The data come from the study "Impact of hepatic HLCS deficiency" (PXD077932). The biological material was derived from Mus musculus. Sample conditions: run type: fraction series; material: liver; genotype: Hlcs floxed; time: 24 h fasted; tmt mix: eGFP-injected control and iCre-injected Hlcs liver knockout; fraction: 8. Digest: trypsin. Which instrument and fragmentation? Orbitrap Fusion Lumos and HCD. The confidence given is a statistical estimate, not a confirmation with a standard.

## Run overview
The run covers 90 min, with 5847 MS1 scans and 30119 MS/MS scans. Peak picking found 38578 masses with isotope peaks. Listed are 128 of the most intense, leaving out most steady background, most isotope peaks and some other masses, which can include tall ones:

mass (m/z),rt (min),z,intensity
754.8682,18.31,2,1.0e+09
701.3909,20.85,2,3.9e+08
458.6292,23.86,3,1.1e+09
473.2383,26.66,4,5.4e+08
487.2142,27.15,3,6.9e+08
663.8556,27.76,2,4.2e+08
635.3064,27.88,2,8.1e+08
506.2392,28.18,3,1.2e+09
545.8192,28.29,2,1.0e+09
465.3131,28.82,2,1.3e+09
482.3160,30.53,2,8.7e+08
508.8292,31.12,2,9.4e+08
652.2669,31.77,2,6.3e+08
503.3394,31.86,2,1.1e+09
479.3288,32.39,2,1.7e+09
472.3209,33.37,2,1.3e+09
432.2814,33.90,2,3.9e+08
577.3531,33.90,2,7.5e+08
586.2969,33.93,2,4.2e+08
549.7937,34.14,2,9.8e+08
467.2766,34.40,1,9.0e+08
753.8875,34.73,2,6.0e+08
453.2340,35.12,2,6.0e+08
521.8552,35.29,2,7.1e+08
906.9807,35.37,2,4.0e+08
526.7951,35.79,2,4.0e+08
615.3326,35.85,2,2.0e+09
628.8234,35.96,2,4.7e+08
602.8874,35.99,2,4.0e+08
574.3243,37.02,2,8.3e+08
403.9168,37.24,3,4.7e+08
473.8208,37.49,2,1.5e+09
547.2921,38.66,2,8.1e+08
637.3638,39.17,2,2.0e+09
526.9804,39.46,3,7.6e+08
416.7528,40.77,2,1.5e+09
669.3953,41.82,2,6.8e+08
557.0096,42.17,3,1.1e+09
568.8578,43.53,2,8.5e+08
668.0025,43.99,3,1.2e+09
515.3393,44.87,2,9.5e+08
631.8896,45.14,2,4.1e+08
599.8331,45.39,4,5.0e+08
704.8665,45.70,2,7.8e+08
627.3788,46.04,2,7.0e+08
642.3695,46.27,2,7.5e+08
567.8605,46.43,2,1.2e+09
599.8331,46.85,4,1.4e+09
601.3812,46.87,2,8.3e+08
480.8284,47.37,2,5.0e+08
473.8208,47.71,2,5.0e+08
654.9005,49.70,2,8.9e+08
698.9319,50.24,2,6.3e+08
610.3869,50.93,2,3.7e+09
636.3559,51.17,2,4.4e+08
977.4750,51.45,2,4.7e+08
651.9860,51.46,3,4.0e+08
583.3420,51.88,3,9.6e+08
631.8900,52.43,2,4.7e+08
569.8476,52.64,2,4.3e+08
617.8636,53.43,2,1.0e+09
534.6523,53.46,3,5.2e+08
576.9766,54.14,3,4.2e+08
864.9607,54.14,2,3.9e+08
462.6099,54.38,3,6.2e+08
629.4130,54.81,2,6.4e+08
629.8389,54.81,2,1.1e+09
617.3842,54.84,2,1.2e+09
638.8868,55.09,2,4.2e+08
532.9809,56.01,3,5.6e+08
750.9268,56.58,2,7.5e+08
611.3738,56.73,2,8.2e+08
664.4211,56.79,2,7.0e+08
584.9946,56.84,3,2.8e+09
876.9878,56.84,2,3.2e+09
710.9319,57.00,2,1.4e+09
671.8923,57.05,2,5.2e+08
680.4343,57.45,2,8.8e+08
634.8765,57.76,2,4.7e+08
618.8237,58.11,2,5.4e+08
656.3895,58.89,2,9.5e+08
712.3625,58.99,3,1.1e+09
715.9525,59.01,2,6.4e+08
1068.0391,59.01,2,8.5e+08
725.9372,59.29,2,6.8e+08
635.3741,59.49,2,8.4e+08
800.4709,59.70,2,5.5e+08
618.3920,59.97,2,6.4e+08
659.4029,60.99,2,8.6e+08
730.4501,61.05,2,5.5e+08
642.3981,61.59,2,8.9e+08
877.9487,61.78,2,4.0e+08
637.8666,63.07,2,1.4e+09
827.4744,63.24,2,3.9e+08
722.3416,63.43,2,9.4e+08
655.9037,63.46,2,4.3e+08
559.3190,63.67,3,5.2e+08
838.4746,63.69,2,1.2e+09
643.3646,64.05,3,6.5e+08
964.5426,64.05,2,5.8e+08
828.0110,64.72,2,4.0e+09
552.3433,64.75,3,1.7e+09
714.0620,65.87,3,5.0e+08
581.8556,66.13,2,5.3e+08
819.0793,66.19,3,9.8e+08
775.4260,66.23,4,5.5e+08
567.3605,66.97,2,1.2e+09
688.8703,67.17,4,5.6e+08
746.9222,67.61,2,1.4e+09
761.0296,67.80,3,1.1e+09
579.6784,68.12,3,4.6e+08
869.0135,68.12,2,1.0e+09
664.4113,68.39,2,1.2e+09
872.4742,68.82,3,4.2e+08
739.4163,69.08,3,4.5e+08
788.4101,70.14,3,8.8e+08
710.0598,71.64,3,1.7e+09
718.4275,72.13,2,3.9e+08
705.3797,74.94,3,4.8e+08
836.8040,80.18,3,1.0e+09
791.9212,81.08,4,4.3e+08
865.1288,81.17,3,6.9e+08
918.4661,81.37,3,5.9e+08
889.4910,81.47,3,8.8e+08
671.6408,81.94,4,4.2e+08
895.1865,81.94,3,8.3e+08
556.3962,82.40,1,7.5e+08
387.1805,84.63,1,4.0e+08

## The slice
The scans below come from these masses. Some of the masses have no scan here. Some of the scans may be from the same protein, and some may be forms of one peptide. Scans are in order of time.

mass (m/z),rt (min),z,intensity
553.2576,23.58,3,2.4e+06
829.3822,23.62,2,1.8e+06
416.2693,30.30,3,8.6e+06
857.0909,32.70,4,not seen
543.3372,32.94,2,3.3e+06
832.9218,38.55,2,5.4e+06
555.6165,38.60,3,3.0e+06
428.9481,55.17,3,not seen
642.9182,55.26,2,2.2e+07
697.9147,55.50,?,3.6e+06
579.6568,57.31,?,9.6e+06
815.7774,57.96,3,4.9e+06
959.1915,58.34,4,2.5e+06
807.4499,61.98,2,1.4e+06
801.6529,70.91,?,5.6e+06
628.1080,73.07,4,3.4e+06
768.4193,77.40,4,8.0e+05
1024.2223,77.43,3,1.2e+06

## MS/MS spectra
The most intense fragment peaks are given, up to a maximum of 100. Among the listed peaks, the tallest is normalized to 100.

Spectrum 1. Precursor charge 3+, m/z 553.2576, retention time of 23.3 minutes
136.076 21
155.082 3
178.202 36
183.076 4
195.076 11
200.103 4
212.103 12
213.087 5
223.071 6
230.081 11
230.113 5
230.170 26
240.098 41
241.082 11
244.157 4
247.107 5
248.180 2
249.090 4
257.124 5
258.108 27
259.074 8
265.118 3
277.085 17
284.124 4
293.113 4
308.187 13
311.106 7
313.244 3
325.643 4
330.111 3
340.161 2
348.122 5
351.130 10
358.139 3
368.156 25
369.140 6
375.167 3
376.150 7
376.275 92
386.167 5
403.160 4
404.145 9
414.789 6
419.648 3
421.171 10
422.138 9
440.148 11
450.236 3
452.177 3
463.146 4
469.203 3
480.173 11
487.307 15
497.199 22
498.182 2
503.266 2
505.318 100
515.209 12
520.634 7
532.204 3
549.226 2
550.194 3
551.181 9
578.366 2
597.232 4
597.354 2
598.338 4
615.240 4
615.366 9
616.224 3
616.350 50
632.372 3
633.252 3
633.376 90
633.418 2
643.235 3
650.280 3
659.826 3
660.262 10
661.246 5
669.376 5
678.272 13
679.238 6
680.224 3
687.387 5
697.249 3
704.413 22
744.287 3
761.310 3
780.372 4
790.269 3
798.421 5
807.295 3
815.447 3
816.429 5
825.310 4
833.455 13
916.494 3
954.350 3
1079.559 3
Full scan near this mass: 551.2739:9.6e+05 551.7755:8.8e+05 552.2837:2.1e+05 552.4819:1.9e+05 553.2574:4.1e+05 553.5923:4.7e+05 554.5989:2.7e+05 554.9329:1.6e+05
Peak identities: 376.28: y1+ +K[+229.1629]; 505.32: y2+ +E; 633.38: y3+ +Q; 704.41: y4+ +A; 833.46: y5+ +E; 258.11: b2+ +EQ; 386.17: b3+ +Q; 515.21: b4+ +E; 678.27: b5+ +Y; 825.31: b6+ +M[+15.9949]; 954.35: b7+ +E; 487.31: y2-H2O+; 244.16: y2-H2O++; 615.37: y3-H2O+; 616.35: y3-NH3+; 308.19: y3-H2O++; 687.39: y4-NH3+; 815.45: y5-H2O+; 816.43: y5-NH3+; 916.49: y6-CH4SO+; 1079.56: y7-CH4SO+; 240.10: b2-H2O+; 241.08: b2-NH3+; 368.16: b3-H2O+; 369.14: b3-NH3+; 497.20: b4-H2O+; 498.18: b4-NH3+; 660.26: b5-H2O+; 661.25: b5-NH3+; 761.31: b6-CH4SO+; 807.30: b6-H2O+; 230.11: a2+; 650.28: a5+; 200.10: AQ internal; 249.09: M[+15.9949]E-CO internal; 257.12: QQ internal; 259.07: M[+15.9949]E-H2O internal; 265.12: EY-CO internal; 277.09: M[+15.9949]E internal; 293.11: EY internal; 311.11: YM[+15.9949] internal; 330.11: M[+15.9949]EA-H2O internal; 348.12: M[+15.9949]EA internal; 403.16: QEY-H2O internal; 421.17: QEY internal; 422.14: EYM[+15.9949]-H2O internal; 440.15: EYM[+15.9949] internal; 549.23: QQEY internal; 136.08: immonium Y; 230.17: cleaved tag
Ranking:
#1 EQQEYM[+15.9949]EAQEK[+229.1629] (0.99)

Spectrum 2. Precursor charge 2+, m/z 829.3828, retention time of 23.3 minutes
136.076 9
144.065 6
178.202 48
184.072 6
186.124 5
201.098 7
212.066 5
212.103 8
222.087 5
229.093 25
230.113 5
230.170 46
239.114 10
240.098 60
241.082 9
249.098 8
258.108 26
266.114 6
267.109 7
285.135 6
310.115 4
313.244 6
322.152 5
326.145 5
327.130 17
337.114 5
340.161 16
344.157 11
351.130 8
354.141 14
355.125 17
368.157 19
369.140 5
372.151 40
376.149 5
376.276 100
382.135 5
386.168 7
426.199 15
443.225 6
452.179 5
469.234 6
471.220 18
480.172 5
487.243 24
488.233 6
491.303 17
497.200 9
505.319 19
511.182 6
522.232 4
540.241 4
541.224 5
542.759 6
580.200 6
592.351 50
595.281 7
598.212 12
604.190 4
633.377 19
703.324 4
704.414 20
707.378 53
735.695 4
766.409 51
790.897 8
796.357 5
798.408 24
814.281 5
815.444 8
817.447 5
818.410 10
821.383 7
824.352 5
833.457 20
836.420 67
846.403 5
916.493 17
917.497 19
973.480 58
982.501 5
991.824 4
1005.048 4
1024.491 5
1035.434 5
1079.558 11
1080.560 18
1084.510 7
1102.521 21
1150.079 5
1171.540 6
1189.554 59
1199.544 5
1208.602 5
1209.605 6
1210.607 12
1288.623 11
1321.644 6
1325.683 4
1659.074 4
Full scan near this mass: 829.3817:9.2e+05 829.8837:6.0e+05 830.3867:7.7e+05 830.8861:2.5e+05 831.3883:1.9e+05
Same neutral mass as scan 1, in a different charge state and at about the same time. The peaks in common include that scan's b2+, b3+, y1+, y2+, y3+, y4+ and y5+.
Peak identities: 376.28: y1+ +K[+229.1629]; 505.32: y2+ +E; 633.38: y3+ +Q; 704.41: y4+ +A; 833.46: y5+ +E; 258.11: b2+ +EQ; 386.17: b3+ +Q; 815.44: y5-H2O+; 916.49: y6-CH4SO+; 1079.56: y7-CH4SO+; 1208.60: y8-CH4SO+; 240.10: b2-H2O+; 241.08: b2-NH3+; 368.16: b3-H2O+; 369.14: b3-NH3+; 497.20: b4-H2O+; 230.11: a2+; 511.18: YM[+15.9949]EA internal; 136.08: immonium Y; 230.17: cleaved tag; 917.50: y6-CH4SO+ iso1; 1209.61: y8-CH4SO+ iso1
Ranking:
#1 EQQEYM[+15.9949]EAQEK[+229.1629] (0.99)

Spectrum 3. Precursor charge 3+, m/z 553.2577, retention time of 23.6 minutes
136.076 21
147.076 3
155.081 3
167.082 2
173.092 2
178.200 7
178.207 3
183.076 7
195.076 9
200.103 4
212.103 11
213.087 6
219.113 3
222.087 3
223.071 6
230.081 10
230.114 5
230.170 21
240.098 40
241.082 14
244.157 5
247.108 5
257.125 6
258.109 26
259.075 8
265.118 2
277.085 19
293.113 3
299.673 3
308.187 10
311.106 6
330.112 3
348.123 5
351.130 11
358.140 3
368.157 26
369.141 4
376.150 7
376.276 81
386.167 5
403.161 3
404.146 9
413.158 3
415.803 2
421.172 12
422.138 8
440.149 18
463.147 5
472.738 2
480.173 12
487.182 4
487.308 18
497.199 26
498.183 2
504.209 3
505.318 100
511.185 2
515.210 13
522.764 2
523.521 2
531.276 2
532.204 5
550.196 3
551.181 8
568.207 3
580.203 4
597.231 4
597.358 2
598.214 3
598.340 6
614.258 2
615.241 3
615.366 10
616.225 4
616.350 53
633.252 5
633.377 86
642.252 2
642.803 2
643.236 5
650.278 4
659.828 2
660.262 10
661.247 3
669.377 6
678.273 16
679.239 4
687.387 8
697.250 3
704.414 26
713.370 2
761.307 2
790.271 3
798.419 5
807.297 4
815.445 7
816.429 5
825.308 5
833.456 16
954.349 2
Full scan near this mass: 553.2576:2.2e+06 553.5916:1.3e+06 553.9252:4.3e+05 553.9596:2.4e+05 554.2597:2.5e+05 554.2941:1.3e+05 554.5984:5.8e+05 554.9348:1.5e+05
The same neutral mass as scan 2, at another charge and at about the same time. Shared peaks include that scan's b2+, b3+, y1+, y2+, y3+, y4+ and y5+.
Peak identities: 376.28: y1+ +K[+229.1629]; 505.32: y2+ +E; 633.38: y3+ +Q; 704.41: y4+ +A; 833.46: y5+ +E; 258.11: b2+ +EQ; 386.17: b3+ +Q; 515.21: b4+ +E; 678.27: b5+ +Y; 825.31: b6+ +M[+15.9949]; 954.35: b7+ +E; 487.31: y2-H2O+; 244.16: y2-H2O++; 615.37: y3-H2O+; 616.35: y3-NH3+; 308.19: y3-H2O++; 687.39: y4-NH3+; 815.45: y5-H2O+; 816.43: y5-NH3+; 240.10: b2-H2O+; 241.08: b2-NH3+; 368.16: b3-H2O+; 369.14: b3-NH3+; 497.20: b4-H2O+; 498.18: b4-NH3+; 660.26: b5-H2O+; 661.25: b5-NH3+; 761.31: b6-CH4SO+; 807.30: b6-H2O+; 230.11: a2+; 650.28: a5+; 200.10: AQ internal; 257.13: QQ internal; 259.08: M[+15.9949]E-H2O internal; 265.12: EY-CO internal; 277.09: M[+15.9949]E internal; 293.11: EY internal; 311.11: YM[+15.9949] internal; 330.11: M[+15.9949]EA-H2O internal; 348.12: M[+15.9949]EA internal; 403.16: QEY-H2O internal; 421.17: QEY internal; 422.14: EYM[+15.9949]-H2O internal; 440.15: EYM[+15.9949] internal; 511.19: YM[+15.9949]EA internal; 568.21: QEYM[+15.9949] internal; 136.08: immonium Y; 230.17: cleaved tag
Ranking:
#1 EQQEYM[+15.9949]EAQEK[+229.1629] (0.99)

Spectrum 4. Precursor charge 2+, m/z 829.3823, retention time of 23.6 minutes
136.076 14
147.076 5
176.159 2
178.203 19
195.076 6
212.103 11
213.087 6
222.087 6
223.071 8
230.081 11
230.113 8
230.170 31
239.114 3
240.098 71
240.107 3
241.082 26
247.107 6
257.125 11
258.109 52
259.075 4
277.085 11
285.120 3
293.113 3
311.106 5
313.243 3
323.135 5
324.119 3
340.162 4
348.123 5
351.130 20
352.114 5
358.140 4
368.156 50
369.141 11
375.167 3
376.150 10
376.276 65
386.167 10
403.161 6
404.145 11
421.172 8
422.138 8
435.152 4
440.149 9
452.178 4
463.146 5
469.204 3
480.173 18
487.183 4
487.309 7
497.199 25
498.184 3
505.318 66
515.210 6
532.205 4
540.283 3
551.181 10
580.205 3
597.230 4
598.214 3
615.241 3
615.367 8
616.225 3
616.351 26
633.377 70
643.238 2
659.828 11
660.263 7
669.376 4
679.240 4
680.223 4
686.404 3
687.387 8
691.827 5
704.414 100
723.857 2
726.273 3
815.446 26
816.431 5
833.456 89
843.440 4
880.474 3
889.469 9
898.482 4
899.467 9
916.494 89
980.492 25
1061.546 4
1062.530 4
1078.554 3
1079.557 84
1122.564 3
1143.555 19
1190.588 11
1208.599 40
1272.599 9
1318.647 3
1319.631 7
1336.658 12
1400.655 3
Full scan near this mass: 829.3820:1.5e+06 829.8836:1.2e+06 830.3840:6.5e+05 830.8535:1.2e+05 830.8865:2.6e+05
The same neutral mass as scan 1, in a different charge state and at about the same time. The peaks in common include scan 1's b2+, b3+, b4+, y1+, y2+, y3+, y4+ and y5+.
Peak identities: 376.28: y1+ +K[+229.1629]; 505.32: y2+ +E; 633.38: y3+ +Q; 704.41: y4+ +A; 833.46: y5+ +E; 980.49: y6+ +M[+15.9949]; 1143.56: y7+ +Y; 1272.60: y8+ +E; 1400.66: y9+ +Q; 258.11: b2+ +EQ; 386.17: b3+ +Q; 515.21: b4+ +E; 487.31: y2-H2O+; 615.37: y3-H2O+; 616.35: y3-NH3+; 686.40: y4-H2O+; 687.39: y4-NH3+; 815.45: y5-H2O+; 816.43: y5-NH3+; 916.49: y6-CH4SO+; 1079.56: y7-CH4SO+; 1208.60: y8-CH4SO+; 1336.66: y9-CH4SO+; 691.83: y9-H2O++; 240.10: b2-H2O+; 241.08: b2-NH3+; 368.16: b3-H2O+; 369.14: b3-NH3+; 497.20: b4-H2O+; 498.18: b4-NH3+; 660.26: b5-H2O+; 230.11: a2+; 257.13: QQ internal; 259.08: M[+15.9949]E-H2O internal; 277.09: M[+15.9949]E internal; 293.11: EY internal; 311.11: YM[+15.9949] internal; 348.12: M[+15.9949]EA internal; 403.16: QEY-H2O internal; 421.17: QEY internal; 422.14: EYM[+15.9949]-H2O internal; 440.15: EYM[+15.9949] internal; 136.08: immonium Y; 230.17: cleaved tag
Ranking:
#1 EQQEYM[+15.9949]EAQEK[+229.1629] (0.99)

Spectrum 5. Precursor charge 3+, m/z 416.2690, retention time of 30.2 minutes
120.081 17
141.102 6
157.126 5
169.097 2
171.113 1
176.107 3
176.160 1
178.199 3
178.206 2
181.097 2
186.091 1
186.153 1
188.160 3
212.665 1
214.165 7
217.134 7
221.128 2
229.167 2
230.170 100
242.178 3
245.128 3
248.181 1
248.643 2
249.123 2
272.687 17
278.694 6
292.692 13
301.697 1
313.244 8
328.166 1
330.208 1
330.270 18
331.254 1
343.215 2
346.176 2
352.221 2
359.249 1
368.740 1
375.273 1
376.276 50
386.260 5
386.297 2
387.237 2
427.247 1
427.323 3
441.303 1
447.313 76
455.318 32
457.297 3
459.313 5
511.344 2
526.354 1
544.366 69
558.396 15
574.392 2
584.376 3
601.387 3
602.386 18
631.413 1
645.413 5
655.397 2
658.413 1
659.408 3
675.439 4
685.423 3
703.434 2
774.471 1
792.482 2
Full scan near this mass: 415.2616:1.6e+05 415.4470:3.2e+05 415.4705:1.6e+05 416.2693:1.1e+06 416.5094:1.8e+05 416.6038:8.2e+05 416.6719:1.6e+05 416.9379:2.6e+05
Peak identities: 376.28: y1+ +K[+229.1629]; 447.31: y2+ +A; 544.37: y3+ +P; 272.69: y3++; 645.41: y4+ +T; 792.48: y5+ +F; 455.32: b2+ +K[+229.1629]P; 602.39: b3+ +F; 301.70: b3++; 703.43: b4+ +T; 352.22: b4++; 359.25: y1-NH3+; 526.35: y3-H2O+; 774.47: y5-H2O+; 584.38: b3-H2O+; 292.69: b3-H2O++; 685.42: b4-H2O+; 343.22: b4-H2O++; 330.27: a1+; 427.32: a2+; 574.39: a3+; 675.44: a4+; 141.10: PA-CO internal; 169.10: PA internal; 217.13: PF-CO internal; 221.13: FT-CO internal; 245.13: PF internal; 249.12: FT internal; 328.17: PFT-H2O internal; 346.18: PFT internal; 120.08: immonium F; 230.17: cleaved tag
Ranking:
#1 K[+229.1629]PFTPAK[+229.1629] (0.75)
#2 none of these (0.25)

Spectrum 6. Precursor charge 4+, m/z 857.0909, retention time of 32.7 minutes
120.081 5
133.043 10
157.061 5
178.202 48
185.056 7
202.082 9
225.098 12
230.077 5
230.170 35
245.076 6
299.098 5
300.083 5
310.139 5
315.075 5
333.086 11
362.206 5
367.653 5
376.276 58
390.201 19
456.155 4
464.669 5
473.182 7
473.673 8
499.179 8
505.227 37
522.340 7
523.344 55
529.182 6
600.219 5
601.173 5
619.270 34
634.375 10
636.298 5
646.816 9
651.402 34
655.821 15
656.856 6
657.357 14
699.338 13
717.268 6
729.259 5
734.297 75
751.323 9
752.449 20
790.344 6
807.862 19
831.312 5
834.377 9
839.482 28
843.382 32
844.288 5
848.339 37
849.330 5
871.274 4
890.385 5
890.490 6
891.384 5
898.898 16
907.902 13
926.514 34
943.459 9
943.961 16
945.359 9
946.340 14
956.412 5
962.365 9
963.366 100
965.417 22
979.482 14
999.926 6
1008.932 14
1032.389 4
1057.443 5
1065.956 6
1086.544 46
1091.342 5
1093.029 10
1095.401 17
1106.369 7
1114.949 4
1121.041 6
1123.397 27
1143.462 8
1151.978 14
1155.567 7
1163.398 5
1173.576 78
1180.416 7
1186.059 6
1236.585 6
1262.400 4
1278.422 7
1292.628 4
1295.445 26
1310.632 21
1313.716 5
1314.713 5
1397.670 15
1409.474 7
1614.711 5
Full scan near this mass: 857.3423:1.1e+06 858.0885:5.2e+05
Peak identities: 376.28: y1+ +K[+229.1629]; 523.34: y2+ +F; 651.40: y3+ +Q; 752.45: y4+ +T; 839.48: y5+ +S; 926.51: y6+ +S; 1086.54: y7+ +C[+57.0215]; 1173.58: y8+ +S; 1310.63: y9+ +H; 655.82: y9++; 1397.67: y10+ +S; 699.34: y10++; 1614.71: y12+ +GC[+57.0215]; 807.86: y12++; 843.38: y13++ +A; 907.90: y14++ +E; 965.42: y15++ +D; 1008.93: y16++ +S; 1065.96: y17++ +N; 1151.98: y19++ +GD; 390.20: b1+ +[+229.1629]-C[+57.0215]; 505.23: b2+ +D; 619.27: b3+ +N; 734.30: b4+ +D; 848.34: b5+ +N; 963.37: b6+ +D; 1123.40: b7+ +C[+57.0215]; 1180.42: b8+ +G; 1295.45: b9+ +D; 634.38: y3-NH3+; 1155.57: y8-H2O+; 1292.63: y9-H2O+; 646.82: y9-H2O++; 834.38: y13-H2O++; 898.90: y14-H2O++; 956.41: y15-H2O++; 999.93: y16-H2O++; 1057.44: y17-NH3++; 1114.95: y18-NH3++; 1143.46: y19-NH3++; 717.27: b4-NH3+; 831.31: b5-NH3+; 945.36: b6-H2O+; 946.34: b6-NH3+; 1106.37: b7-NH3+; 1163.40: b8-NH3+; 1278.42: b9-NH3+; 362.21: a1+; 1095.40: a7+; 202.08: NS internal; 225.10: SH internal; 230.08: DN internal; 245.08: DE internal; 333.09: DC[+57.0215]G internal; 120.08: immonium F; 133.04: immonium C(cam); 230.17: cleaved tag
Ranking:
#1 [+229.1629]-C[+57.0215]DNDNDC[+57.0215]GDNSDEAGC[+57.0215]SHSC[+57.0215]SSTQFK[+229.1629] (0.99)

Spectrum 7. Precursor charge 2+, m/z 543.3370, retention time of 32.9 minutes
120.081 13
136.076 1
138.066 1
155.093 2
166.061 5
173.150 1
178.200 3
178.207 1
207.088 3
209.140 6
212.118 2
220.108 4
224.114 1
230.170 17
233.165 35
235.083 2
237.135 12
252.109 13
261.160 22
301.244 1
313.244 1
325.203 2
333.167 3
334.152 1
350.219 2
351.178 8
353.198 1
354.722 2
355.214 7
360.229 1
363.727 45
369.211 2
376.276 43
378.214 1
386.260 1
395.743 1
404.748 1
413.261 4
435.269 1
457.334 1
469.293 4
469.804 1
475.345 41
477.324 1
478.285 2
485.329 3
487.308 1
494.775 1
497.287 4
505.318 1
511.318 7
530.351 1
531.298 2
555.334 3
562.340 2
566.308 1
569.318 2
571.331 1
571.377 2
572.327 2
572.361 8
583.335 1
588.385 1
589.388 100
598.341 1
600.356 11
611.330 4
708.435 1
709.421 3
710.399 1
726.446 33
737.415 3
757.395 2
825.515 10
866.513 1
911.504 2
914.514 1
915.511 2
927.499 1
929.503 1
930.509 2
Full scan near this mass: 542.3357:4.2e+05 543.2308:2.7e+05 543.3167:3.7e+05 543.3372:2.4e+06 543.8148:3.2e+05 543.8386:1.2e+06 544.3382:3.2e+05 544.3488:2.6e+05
Peak identities: 376.28: y1+ +K[+229.1629]; 475.35: y2+ +V; 589.39: y3+ +N; 726.45: y4+ +H; 363.73: y4++; 825.52: y5+ +V; 413.26: y5++; 469.80: y6++ +L; 261.16: b2+ +FL; 360.23: b3+ +V; 497.29: b4+ +H; 611.33: b5+ +N; 710.40: b6+ +V; 457.33: y2-H2O+; 571.38: y3-H2O+; 572.36: y3-NH3+; 708.44: y4-H2O+; 709.42: y4-NH3+; 355.21: y4-NH3++; 404.75: y5-NH3++; 233.17: a2+; 469.29: a4+; 583.34: a5+; 209.14: VH-CO internal; 224.11: HN-CO internal; 237.14: VH internal; 252.11: HN internal; 350.22: LVH internal; 351.18: VHN internal; 120.08: immonium F; 230.17: cleaved tag
Ranking:
#1 FLVHNVK[+229.1629] (0.99)

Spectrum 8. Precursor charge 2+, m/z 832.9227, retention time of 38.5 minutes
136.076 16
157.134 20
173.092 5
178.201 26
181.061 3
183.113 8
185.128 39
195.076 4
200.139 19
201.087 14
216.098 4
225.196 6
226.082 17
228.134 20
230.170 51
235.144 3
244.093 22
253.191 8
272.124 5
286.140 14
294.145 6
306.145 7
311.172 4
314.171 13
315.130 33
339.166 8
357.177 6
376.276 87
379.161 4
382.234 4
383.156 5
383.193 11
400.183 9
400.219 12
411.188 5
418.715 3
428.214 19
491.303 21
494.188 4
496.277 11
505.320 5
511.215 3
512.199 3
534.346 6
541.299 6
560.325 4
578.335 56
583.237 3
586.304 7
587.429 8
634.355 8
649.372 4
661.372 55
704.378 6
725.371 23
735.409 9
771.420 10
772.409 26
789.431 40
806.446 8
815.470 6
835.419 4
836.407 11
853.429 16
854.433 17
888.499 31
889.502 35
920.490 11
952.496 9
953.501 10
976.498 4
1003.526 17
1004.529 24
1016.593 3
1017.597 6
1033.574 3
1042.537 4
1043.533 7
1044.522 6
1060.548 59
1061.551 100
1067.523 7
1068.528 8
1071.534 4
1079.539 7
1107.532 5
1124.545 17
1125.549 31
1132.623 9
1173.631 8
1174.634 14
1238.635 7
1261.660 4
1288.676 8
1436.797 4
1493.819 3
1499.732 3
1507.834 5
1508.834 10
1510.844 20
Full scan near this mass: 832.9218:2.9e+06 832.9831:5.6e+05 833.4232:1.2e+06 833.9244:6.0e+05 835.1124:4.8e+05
Peak identities: 376.28: y1+ +K[+229.1629]; 491.30: y2+ +D; 578.34: y3+ +S; 725.37: y4+ +M[+15.9949]; 853.43: y5+ +Q; 952.50: y6+ +V; 1067.52: y7+ +D; 1124.55: y8+ +G; 185.13: b2+ +IA; 314.17: b3+ +E; 428.21: b4+ +N; 541.30: b5+ +L; 560.33: y3-H2O+; 661.37: y4-CH4SO+; 789.43: y5-CH4SO+; 835.42: y5-H2O+; 836.41: y5-NH3+; 888.50: y6-CH4SO+; 1003.53: y7-CH4SO+; 1060.55: y8-CH4SO+; 1173.63: y9-CH4SO+; 411.19: b4-NH3+; 157.13: a2+; 400.22: a4+; 272.12: GDV internal; 286.14: LGD internal; 315.13: AEN internal; 339.17: ENL-H2O internal; 357.18: ENL internal; 400.18: NLGD internal; 230.17: cleaved tag; 854.43: y5+ iso1; 953.50: y6+ iso1; 1068.53: y7+ iso1
Ranking:
#1 IAENLGDVQM[+15.9949]SDK[+229.1629] (0.99)

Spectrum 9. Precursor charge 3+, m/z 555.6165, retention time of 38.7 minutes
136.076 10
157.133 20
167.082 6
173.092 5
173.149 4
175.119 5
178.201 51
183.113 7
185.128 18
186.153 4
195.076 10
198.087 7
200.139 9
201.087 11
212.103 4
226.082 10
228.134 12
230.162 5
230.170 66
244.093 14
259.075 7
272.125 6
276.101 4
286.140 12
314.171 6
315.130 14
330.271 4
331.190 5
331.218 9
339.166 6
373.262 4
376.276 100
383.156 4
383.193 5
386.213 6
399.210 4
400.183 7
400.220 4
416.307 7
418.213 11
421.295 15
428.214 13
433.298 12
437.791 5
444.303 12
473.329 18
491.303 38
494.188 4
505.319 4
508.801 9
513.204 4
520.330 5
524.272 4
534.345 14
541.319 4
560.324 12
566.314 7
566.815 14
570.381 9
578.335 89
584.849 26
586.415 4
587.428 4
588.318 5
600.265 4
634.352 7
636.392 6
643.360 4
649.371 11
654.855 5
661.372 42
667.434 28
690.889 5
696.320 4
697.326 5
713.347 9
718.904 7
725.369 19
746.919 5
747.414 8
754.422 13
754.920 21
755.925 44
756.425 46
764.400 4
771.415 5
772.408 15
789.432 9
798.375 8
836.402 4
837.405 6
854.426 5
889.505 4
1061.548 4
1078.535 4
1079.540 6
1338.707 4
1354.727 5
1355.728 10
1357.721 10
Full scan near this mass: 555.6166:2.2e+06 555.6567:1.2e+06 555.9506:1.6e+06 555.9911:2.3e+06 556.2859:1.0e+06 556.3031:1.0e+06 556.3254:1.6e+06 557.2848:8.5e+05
The same neutral mass as scan 8, at another charge and at about the same time. Shared peaks include that scan's b2+, b3+, b4+, y1+, y2+, y3+ and y4+.
Peak identities: 376.28: y1+ +K[+229.1629]; 491.30: y2+ +D; 578.34: y3+ +S; 725.37: y4+ +M[+15.9949]; 185.13: b2+ +IA; 314.17: b3+ +E; 428.21: b4+ +N; 713.35: b7+ +LGD; 560.32: y3-H2O+; 661.37: y4-CH4SO+; 789.43: y5-CH4SO+; 836.40: y5-NH3+; 418.21: y5-H2O++; 524.27: b5-NH3+; 696.32: b7-NH3+; 157.13: a2+; 400.22: a4+; 272.13: GDV internal; 286.14: LGD internal; 315.13: AEN internal; 400.18: NLGD internal; 230.17: cleaved tag
Ranking:
#1 IAENLGDVQM[+15.9949]SDK[+229.1629] (0.99)

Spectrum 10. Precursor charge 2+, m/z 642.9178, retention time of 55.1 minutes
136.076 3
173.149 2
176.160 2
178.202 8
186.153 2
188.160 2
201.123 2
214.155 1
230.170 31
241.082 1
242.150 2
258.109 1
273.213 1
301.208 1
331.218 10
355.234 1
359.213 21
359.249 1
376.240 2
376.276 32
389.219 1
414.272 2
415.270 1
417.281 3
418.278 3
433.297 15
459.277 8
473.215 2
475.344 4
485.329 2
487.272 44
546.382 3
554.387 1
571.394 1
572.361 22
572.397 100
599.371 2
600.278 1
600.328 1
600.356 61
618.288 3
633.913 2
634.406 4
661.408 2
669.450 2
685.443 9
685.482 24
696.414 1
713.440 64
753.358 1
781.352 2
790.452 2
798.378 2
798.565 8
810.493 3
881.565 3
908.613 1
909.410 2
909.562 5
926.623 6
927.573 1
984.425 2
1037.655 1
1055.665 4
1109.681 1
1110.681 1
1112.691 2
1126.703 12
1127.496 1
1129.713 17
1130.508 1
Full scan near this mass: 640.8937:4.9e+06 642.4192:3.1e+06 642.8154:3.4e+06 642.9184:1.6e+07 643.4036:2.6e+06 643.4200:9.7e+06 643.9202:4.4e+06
Peak identities: 376.28: y1+ +K[+229.1629]; 475.34: y2+ +V; 572.40: y3+ +P; 685.48: y4+ +L; 798.57: y5+ +L; 926.62: y6+ +Q; 359.21: b1+ +[+229.1629]-E; 487.27: b2+ +Q; 600.36: b3+ +L; 713.44: b4+ +L; 810.49: b5+ +P; 909.56: b6+ +V; 359.25: y1-NH3+; 554.39: y3-H2O+; 696.41: b4-NH3+; 331.22: a1+; 459.28: a2+; 572.36: a3+; 685.44: a4+; 881.57: a6+; 633.91: parent-H2O++; 634.41: parent-NH3++; 214.16: QL-CO internal; 242.15: QL internal; 355.23: QLL internal; 230.17: cleaved tag
Ranking:
#1 [+229.1629]-EQLLPVK[+229.1629] (0.99)

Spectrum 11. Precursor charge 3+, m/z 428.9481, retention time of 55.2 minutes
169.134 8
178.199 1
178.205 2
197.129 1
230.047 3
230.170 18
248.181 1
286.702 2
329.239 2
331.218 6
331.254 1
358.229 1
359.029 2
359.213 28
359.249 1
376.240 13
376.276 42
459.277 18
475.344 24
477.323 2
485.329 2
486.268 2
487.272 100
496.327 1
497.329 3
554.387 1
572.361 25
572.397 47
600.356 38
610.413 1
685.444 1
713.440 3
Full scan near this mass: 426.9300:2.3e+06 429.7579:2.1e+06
The same neutral mass as scan 10, in a different charge state and at about the same time. Recurring here: that scan's b1+, b2+, b3+, b4+, y1+, y2+ and y3+.
Peak identities: 376.28: y1+ +K[+229.1629]; 475.34: y2+ +V; 572.40: y3+ +P; 286.70: y3++; 359.21: b1+ +[+229.1629]-E; 487.27: b2+ +Q; 600.36: b3+ +L; 713.44: b4+ +L; 359.25: y1-NH3+; 554.39: y3-H2O+; 331.22: a1+; 459.28: a2+; 572.36: a3+; 685.44: a4+; 169.13: PV-CO internal; 197.13: PV internal; 230.17: cleaved tag
Ranking:
#1 [+229.1629]-EQLLPVK[+229.1629] (0.99)

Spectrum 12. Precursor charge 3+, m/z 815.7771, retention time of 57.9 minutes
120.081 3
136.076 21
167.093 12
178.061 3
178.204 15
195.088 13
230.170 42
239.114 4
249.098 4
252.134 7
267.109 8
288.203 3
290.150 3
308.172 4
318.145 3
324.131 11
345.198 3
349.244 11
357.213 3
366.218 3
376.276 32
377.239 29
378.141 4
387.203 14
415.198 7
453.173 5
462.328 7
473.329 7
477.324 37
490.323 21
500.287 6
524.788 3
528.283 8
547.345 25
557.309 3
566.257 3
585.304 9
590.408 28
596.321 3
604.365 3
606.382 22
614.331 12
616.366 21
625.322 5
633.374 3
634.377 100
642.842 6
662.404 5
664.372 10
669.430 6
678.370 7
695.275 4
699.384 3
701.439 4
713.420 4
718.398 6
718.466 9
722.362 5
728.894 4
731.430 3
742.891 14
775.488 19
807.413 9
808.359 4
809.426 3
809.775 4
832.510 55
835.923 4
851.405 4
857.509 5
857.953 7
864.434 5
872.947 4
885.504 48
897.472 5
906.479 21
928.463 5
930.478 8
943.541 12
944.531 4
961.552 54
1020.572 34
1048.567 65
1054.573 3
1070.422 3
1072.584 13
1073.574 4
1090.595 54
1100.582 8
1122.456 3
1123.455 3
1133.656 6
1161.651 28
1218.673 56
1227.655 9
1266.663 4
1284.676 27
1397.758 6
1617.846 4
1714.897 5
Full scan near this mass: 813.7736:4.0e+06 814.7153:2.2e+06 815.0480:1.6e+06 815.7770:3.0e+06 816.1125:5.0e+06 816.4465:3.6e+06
Peak identities: 376.28: y1+ +K[+229.1629]; 477.32: y2+ +T; 590.41: y3+ +L; 718.47: y4+ +Q; 775.49: y5+ +G; 832.51: y6+ +G; 961.55: y7+ +E; 1090.60: y8+ +E; 1227.66: y9+ +H; 614.33: y9++; 1284.68: y10+ +G; 642.84: y10++; 1397.76: y11+ +I; 699.38: y11++; 1617.85: y13+ +GY; 809.43: y13++; 1714.90: y14+ +P; 857.95: y14++; 906.48: y15++ +P; 377.24: b1+ +[+229.1629]-F; 490.32: b2+ +I; 547.35: b3+ +G; 634.38: b4+ +S; 731.43: b5+ +P; 885.50: b7+ +PG; 1048.57: b8+ +Y; 1161.65: b9+ +I; 1218.67: b10+ +G; 678.37: b11++ +H; 742.89: b12++ +E; 807.41: b13++ +E; 835.92: b14++ +G; 864.43: b15++ +G; 928.46: b16++ +Q; 701.44: y4-NH3+; 943.54: y7-H2O+; 944.53: y7-NH3+; 1072.58: y8-H2O+; 1073.57: y8-NH3+; 1266.66: y10-H2O+; 897.47: y15-H2O++; 616.37: b4-H2O+; 713.42: b5-H2O+; 349.24: a1+; 462.33: a2+; 606.38: a4+; 857.51: a7+; 1020.57: a8+; 1133.66: a9+; 809.78: parent-H2O+++; 167.09: GH-CO internal; 195.09: GH internal; 239.11: HE-CO internal; 249.10: HE-H2O internal; 252.13: PPG internal; 267.11: HE internal; 308.17: IGH internal; 318.15: PGY internal; 324.13: GHE internal; 415.20: PPGY internal; 453.17: GHEE internal; 528.28: PPGYI internal; 585.30: PPGYIG internal; 120.08: immonium F; 136.08: immonium Y; 230.17: cleaved tag
Ranking:
#1 [+229.1629]-FIGSPPGYIGHEEGGQLTK[+229.1629] (0.99)

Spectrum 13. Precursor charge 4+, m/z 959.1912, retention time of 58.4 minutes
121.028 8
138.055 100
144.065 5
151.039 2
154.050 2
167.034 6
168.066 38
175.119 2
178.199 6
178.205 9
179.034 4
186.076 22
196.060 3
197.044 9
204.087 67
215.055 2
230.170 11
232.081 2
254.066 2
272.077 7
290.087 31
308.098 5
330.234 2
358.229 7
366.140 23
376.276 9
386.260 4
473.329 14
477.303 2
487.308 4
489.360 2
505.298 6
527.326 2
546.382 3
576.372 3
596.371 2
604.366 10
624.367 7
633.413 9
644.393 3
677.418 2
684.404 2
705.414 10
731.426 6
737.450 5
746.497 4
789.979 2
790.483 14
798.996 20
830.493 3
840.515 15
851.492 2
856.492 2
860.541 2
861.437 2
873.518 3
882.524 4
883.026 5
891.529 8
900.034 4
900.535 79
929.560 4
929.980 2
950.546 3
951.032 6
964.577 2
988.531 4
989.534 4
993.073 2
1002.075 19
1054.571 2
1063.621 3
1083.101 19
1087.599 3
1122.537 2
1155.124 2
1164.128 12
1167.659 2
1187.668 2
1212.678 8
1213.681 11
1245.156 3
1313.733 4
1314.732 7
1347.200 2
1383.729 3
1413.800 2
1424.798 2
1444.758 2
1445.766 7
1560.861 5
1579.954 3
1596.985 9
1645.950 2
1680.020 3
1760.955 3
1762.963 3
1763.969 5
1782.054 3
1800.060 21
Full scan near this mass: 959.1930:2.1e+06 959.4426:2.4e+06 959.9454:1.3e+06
Peak identities: 376.28: y1+ +K[+229.1629]; 489.36: y2+ +L; 546.38: y3+ +G; 633.41: y4+ +S; 746.50: y5+ +I; 860.54: y6+ +N; 386.26: b2+ +[+229.1629]-GV; 487.31: b3+ +T; 624.37: b4+ +H; 737.45: b5+ +L; 851.49: b6+ +N; 964.58: b7+ +I; 596.37: a4+; 138.06: oxonium HexNAc fragment; 144.07: oxonium HexNAc fragment; 168.07: oxonium HexNAc-2H2O; 186.08: oxonium HexNAc-H2O; 204.09: oxonium HexNAc; 290.09: oxonium NeuGc-H2O; 308.10: oxonium NeuGc; 366.14: oxonium HexHexNAc; 799.00: Y0++; 900.54: Y1++; 1002.08: Y2++; 1083.10: Y3++; 1164.13: Y4++; 1245.16: Y5++; 1596.99: Y0+; 1800.06: Y1+; 230.17: cleaved tag
Ranking:
#1 [+229.1629]-GVTHLN[+2236.7623]ISGLK[+229.1629] (0.90)

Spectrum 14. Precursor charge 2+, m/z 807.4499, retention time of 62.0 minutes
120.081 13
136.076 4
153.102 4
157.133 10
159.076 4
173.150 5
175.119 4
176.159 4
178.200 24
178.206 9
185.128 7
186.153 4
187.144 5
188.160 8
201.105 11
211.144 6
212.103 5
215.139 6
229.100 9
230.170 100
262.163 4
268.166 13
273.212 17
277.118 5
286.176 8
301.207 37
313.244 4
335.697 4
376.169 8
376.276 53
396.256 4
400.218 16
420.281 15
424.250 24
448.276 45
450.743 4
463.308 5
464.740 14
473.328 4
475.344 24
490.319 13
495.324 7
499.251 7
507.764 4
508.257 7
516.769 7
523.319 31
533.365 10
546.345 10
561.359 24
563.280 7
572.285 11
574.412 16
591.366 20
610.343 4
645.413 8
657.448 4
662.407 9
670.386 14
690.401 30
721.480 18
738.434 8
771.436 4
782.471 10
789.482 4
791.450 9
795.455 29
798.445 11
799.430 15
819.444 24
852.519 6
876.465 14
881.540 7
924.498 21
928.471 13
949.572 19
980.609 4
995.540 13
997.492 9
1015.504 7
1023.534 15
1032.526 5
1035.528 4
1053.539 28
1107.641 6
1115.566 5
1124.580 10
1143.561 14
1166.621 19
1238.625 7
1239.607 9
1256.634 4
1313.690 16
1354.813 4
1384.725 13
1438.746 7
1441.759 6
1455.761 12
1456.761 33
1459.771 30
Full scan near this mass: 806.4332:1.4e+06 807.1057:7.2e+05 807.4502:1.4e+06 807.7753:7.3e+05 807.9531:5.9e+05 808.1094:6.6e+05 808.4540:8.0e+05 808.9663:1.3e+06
Peak identities: 376.28: y1+ +K[+229.1629]; 490.32: y2+ +N; 591.37: y3+ +T; 738.43: y4+ +F; 795.46: y5+ +G; 924.50: y6+ +E; 1053.54: y7+ +E; 1166.62: y8+ +L; 1313.69: y9+ +F; 301.21: b1+ +[+229.1629]-A; 448.28: b2+ +F; 561.36: b3+ +L; 690.40: b4+ +E; 819.44: b5+ +E; 876.47: b6+ +G; 1023.53: b7+ +F; 1124.58: b8+ +T; 1238.63: b9+ +N; 1035.53: y7-H2O+; 273.21: a1+; 420.28: a2+; 533.37: a3+; 662.41: a4+; 791.45: a5+; 995.54: a7+; 798.45: parent-H2O++; 120.08: immonium F; 230.17: cleaved tag
Ranking:
#1 [+229.1629]-AFLEEGFTNK[+229.1629] (0.99)
Probable co-eluting peptide: [+229.1629]-GHVFEESQVAGTPMFVVK[+229.1629] (3+, m/z 807.44): 424.25: b2+; 475.34: y2+; 523.32: b3+; 574.41: y3+; 670.39: b4+; 721.48: y4+; 799.43: b5+; 852.52: y5+; 928.47: b6+; 949.57: y6+; 1015.50: b7+; 1107.64: y8+; 1143.56: b8+

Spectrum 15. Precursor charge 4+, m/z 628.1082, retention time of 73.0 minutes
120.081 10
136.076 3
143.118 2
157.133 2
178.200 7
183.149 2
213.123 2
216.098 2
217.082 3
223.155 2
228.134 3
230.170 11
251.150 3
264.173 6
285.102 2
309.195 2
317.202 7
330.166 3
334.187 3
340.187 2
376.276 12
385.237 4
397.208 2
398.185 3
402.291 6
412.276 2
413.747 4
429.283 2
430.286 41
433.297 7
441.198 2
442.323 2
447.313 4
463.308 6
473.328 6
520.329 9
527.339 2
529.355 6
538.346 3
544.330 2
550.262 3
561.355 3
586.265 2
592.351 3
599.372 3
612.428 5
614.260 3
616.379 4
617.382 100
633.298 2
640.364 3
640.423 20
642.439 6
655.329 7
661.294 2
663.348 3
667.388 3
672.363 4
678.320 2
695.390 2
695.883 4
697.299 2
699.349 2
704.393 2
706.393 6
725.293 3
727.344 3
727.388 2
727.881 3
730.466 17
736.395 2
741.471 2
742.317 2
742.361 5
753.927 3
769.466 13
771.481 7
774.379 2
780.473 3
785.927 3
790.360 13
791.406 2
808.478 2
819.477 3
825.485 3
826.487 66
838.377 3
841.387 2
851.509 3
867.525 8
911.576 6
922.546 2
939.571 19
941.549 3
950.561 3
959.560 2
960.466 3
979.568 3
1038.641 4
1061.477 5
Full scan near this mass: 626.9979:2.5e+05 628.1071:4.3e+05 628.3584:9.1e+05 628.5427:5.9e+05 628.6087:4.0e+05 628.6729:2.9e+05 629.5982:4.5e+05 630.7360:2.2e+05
Peak identities: 376.28: y1+ +K[+229.1629]; 433.30: y2+ +G; 520.33: y3+ +S; 617.38: y4+ +P; 309.20: y4++; 730.47: y5+ +L; 867.53: y6+ +H; 672.36: y10++; 736.40: y11++ +Q; 785.93: y12++ +V; 317.20: b1+ +[+229.1629]-S; 430.29: b2+ +I; 527.34: b3+ +P; 640.42: b4+ +L; 769.47: b5+ +E; 826.49: b6+ +G; 939.57: b7+ +L; 1038.64: b8+ +V; 599.37: y4-H2O+; 950.56: y7-CH4SO+; 640.36: y10-CH4SO++; 704.39: y11-CH4SO++; 727.39: y11-H2O++; 727.88: y11-NH3++; 753.93: y12-CH4SO++; 412.28: b2-H2O+; 808.48: b6-H2O+; 402.29: a2+; 612.43: a4+; 741.47: a5+; 911.58: a7+; 216.10: QS internal; 217.08: SE internal; 223.16: HL-CO internal; 228.13: VQ internal; 251.15: HL internal; 285.10: M[+15.9949]H internal; 330.17: SEL internal; 340.19: PLE internal; 397.21: PLEG internal; 398.19: LM[+15.9949]H internal; 230.17: cleaved tag
Ranking:
#1 [+229.1629]-SIPLEGLVQSELM[+15.9949]HLPSGK[+229.1629] (0.99)

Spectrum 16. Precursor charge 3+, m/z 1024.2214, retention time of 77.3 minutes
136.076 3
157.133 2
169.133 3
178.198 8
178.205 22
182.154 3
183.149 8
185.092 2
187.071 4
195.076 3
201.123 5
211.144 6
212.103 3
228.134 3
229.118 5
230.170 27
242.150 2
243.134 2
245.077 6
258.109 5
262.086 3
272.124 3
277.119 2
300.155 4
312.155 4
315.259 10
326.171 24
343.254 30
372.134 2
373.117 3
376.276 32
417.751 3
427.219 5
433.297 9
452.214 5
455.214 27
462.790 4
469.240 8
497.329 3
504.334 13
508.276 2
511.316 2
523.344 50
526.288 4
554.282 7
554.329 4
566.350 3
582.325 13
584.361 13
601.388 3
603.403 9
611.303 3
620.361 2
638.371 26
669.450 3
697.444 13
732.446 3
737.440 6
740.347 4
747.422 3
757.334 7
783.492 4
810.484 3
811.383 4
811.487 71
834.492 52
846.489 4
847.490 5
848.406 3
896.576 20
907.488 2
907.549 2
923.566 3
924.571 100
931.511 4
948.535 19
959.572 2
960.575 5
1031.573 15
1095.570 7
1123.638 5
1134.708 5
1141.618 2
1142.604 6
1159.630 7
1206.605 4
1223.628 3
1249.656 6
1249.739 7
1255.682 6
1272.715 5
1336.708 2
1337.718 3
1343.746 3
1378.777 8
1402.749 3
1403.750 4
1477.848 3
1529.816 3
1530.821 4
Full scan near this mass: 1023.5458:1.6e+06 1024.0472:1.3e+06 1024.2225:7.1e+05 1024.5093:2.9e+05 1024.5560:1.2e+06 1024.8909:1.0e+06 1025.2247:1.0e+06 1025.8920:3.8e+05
Peak identities: 376.28: y1+ +K[+229.1629]; 523.34: y2+ +F; 638.37: y3+ +D; 737.44: y4+ +V; 834.49: y5+ +P; 417.75: y5++; 948.54: y6+ +N; 1095.57: y7+ +M[+15.9949]; 1223.63: y8+ +Q; 1336.71: y9+ +L; 343.25: b1+ +[+229.1629]-I; 497.33: b3+ +PG; 584.36: b4+ +S; 697.44: b5+ +I; 811.49: b6+ +N; 924.57: b7+ +I; 1134.71: b9+ +PL; 1249.74: b10+ +D; 1378.78: b11+ +E; 1477.85: b12+ +V; 620.36: y3-H2O+; 931.51: y6-NH3+; 1031.57: y7-CH4SO+; 1159.63: y8-CH4SO+; 1206.61: y8-NH3+; 1272.72: y9-CH4SO+; 1343.75: y10-CH4SO+; 1529.82: y12-CH4SO+; 566.35: b4-H2O+; 907.55: b7-NH3+; 315.26: a1+; 669.45: a5+; 783.49: a6+; 896.58: a7+; 183.15: IP-CO internal; 187.07: GE internal; 201.12: SI internal; 211.14: IP internal; 212.10: NP internal; 228.13: IN internal; 229.12: LD internal; 242.15: LQ internal; 245.08: DE internal; 258.11: GEA internal; 262.09: M[+15.9949]N internal; 312.16: PVD internal; 326.17: PLD internal; 455.21: PLDE internal; 469.24: PGSIN internal; 554.28: PLDEV internal; 582.33: PGSINI internal; 611.30: PLDEVG internal; 230.17: cleaved tag; 1337.72: y9+ iso1; 1530.82: y12-CH4SO+ iso1
Ranking:
#1 [+229.1629]-IPGSINIPLDEVGEALQM[+15.9949]NPVDFK[+229.1629] (0.99)

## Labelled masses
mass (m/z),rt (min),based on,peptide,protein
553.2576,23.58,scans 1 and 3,EQQEYM[+15.9949]EAQEK[+229.1629],Gbp9
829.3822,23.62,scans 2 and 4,EQQEYM[+15.9949]EAQEK[+229.1629],Gbp9
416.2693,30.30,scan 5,K[+229.1629]PFTPAK[+229.1629] (uncertain),"Farsa, if the peptide is right"
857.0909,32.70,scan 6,[+229.1629]-C[+57.0215]DNDNDC[+57.0215]GDNSDEAGC[+57.0215]SHSC[+57.0215]SSTQFK[+229.1629],Lrp1
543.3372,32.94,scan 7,FLVHNVK[+229.1629],Rpl32
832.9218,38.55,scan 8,IAENLGDVQM[+15.9949]SDK[+229.1629],Clpb
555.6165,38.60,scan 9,IAENLGDVQM[+15.9949]SDK[+229.1629],Clpb
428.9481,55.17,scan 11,[+229.1629]-EQLLPVK[+229.1629],Cfb
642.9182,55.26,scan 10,[+229.1629]-EQLLPVK[+229.1629],Cfb
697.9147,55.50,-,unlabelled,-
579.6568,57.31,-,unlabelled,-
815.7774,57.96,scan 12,[+229.1629]-FIGSPPGYIGHEEGGQLTK[+229.1629],Clpb
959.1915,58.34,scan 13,[+229.1629]-GVTHLN[+2236.7623]ISGLK[+229.1629],Lrp1
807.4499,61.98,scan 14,[+229.1629]-AFLEEGFTNK[+229.1629],Gbp9
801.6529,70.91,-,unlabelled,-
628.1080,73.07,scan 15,[+229.1629]-SIPLEGLVQSELM[+15.9949]HLPSGK[+229.1629],Farsa
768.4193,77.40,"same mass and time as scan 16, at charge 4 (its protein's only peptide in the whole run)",[+229.1629]-IPGSINIPLDEVGEALQM[+15.9949]NPVDFK[+229.1629],Tstd3 (rests on one peptide)
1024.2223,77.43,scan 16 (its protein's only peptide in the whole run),[+229.1629]-IPGSINIPLDEVGEALQM[+15.9949]NPVDFK[+229.1629],Tstd3 (rests on one peptide)

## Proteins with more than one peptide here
- Scans 1, 2, 3, 4 and 14: 2 peptides of Guanylate-binding protein 9 (Gbp9, Q8BTS3). These scans cover residues 507-517 and 554-563 of its 619 residues.
- Scans 6 and 13: 2 peptides of Prolow-density lipoprotein receptor-related protein 1 (Lrp1, Q91ZX7). These scans cover residues 997-1022 and 3949-3959 of its 4545 residues.
- Scans 8, 9 and 12: 2 peptides of Mitochondrial disaggregase (Clpb, Q60649). These scans cover residues 393-411 and 491-503 of its 677 residues.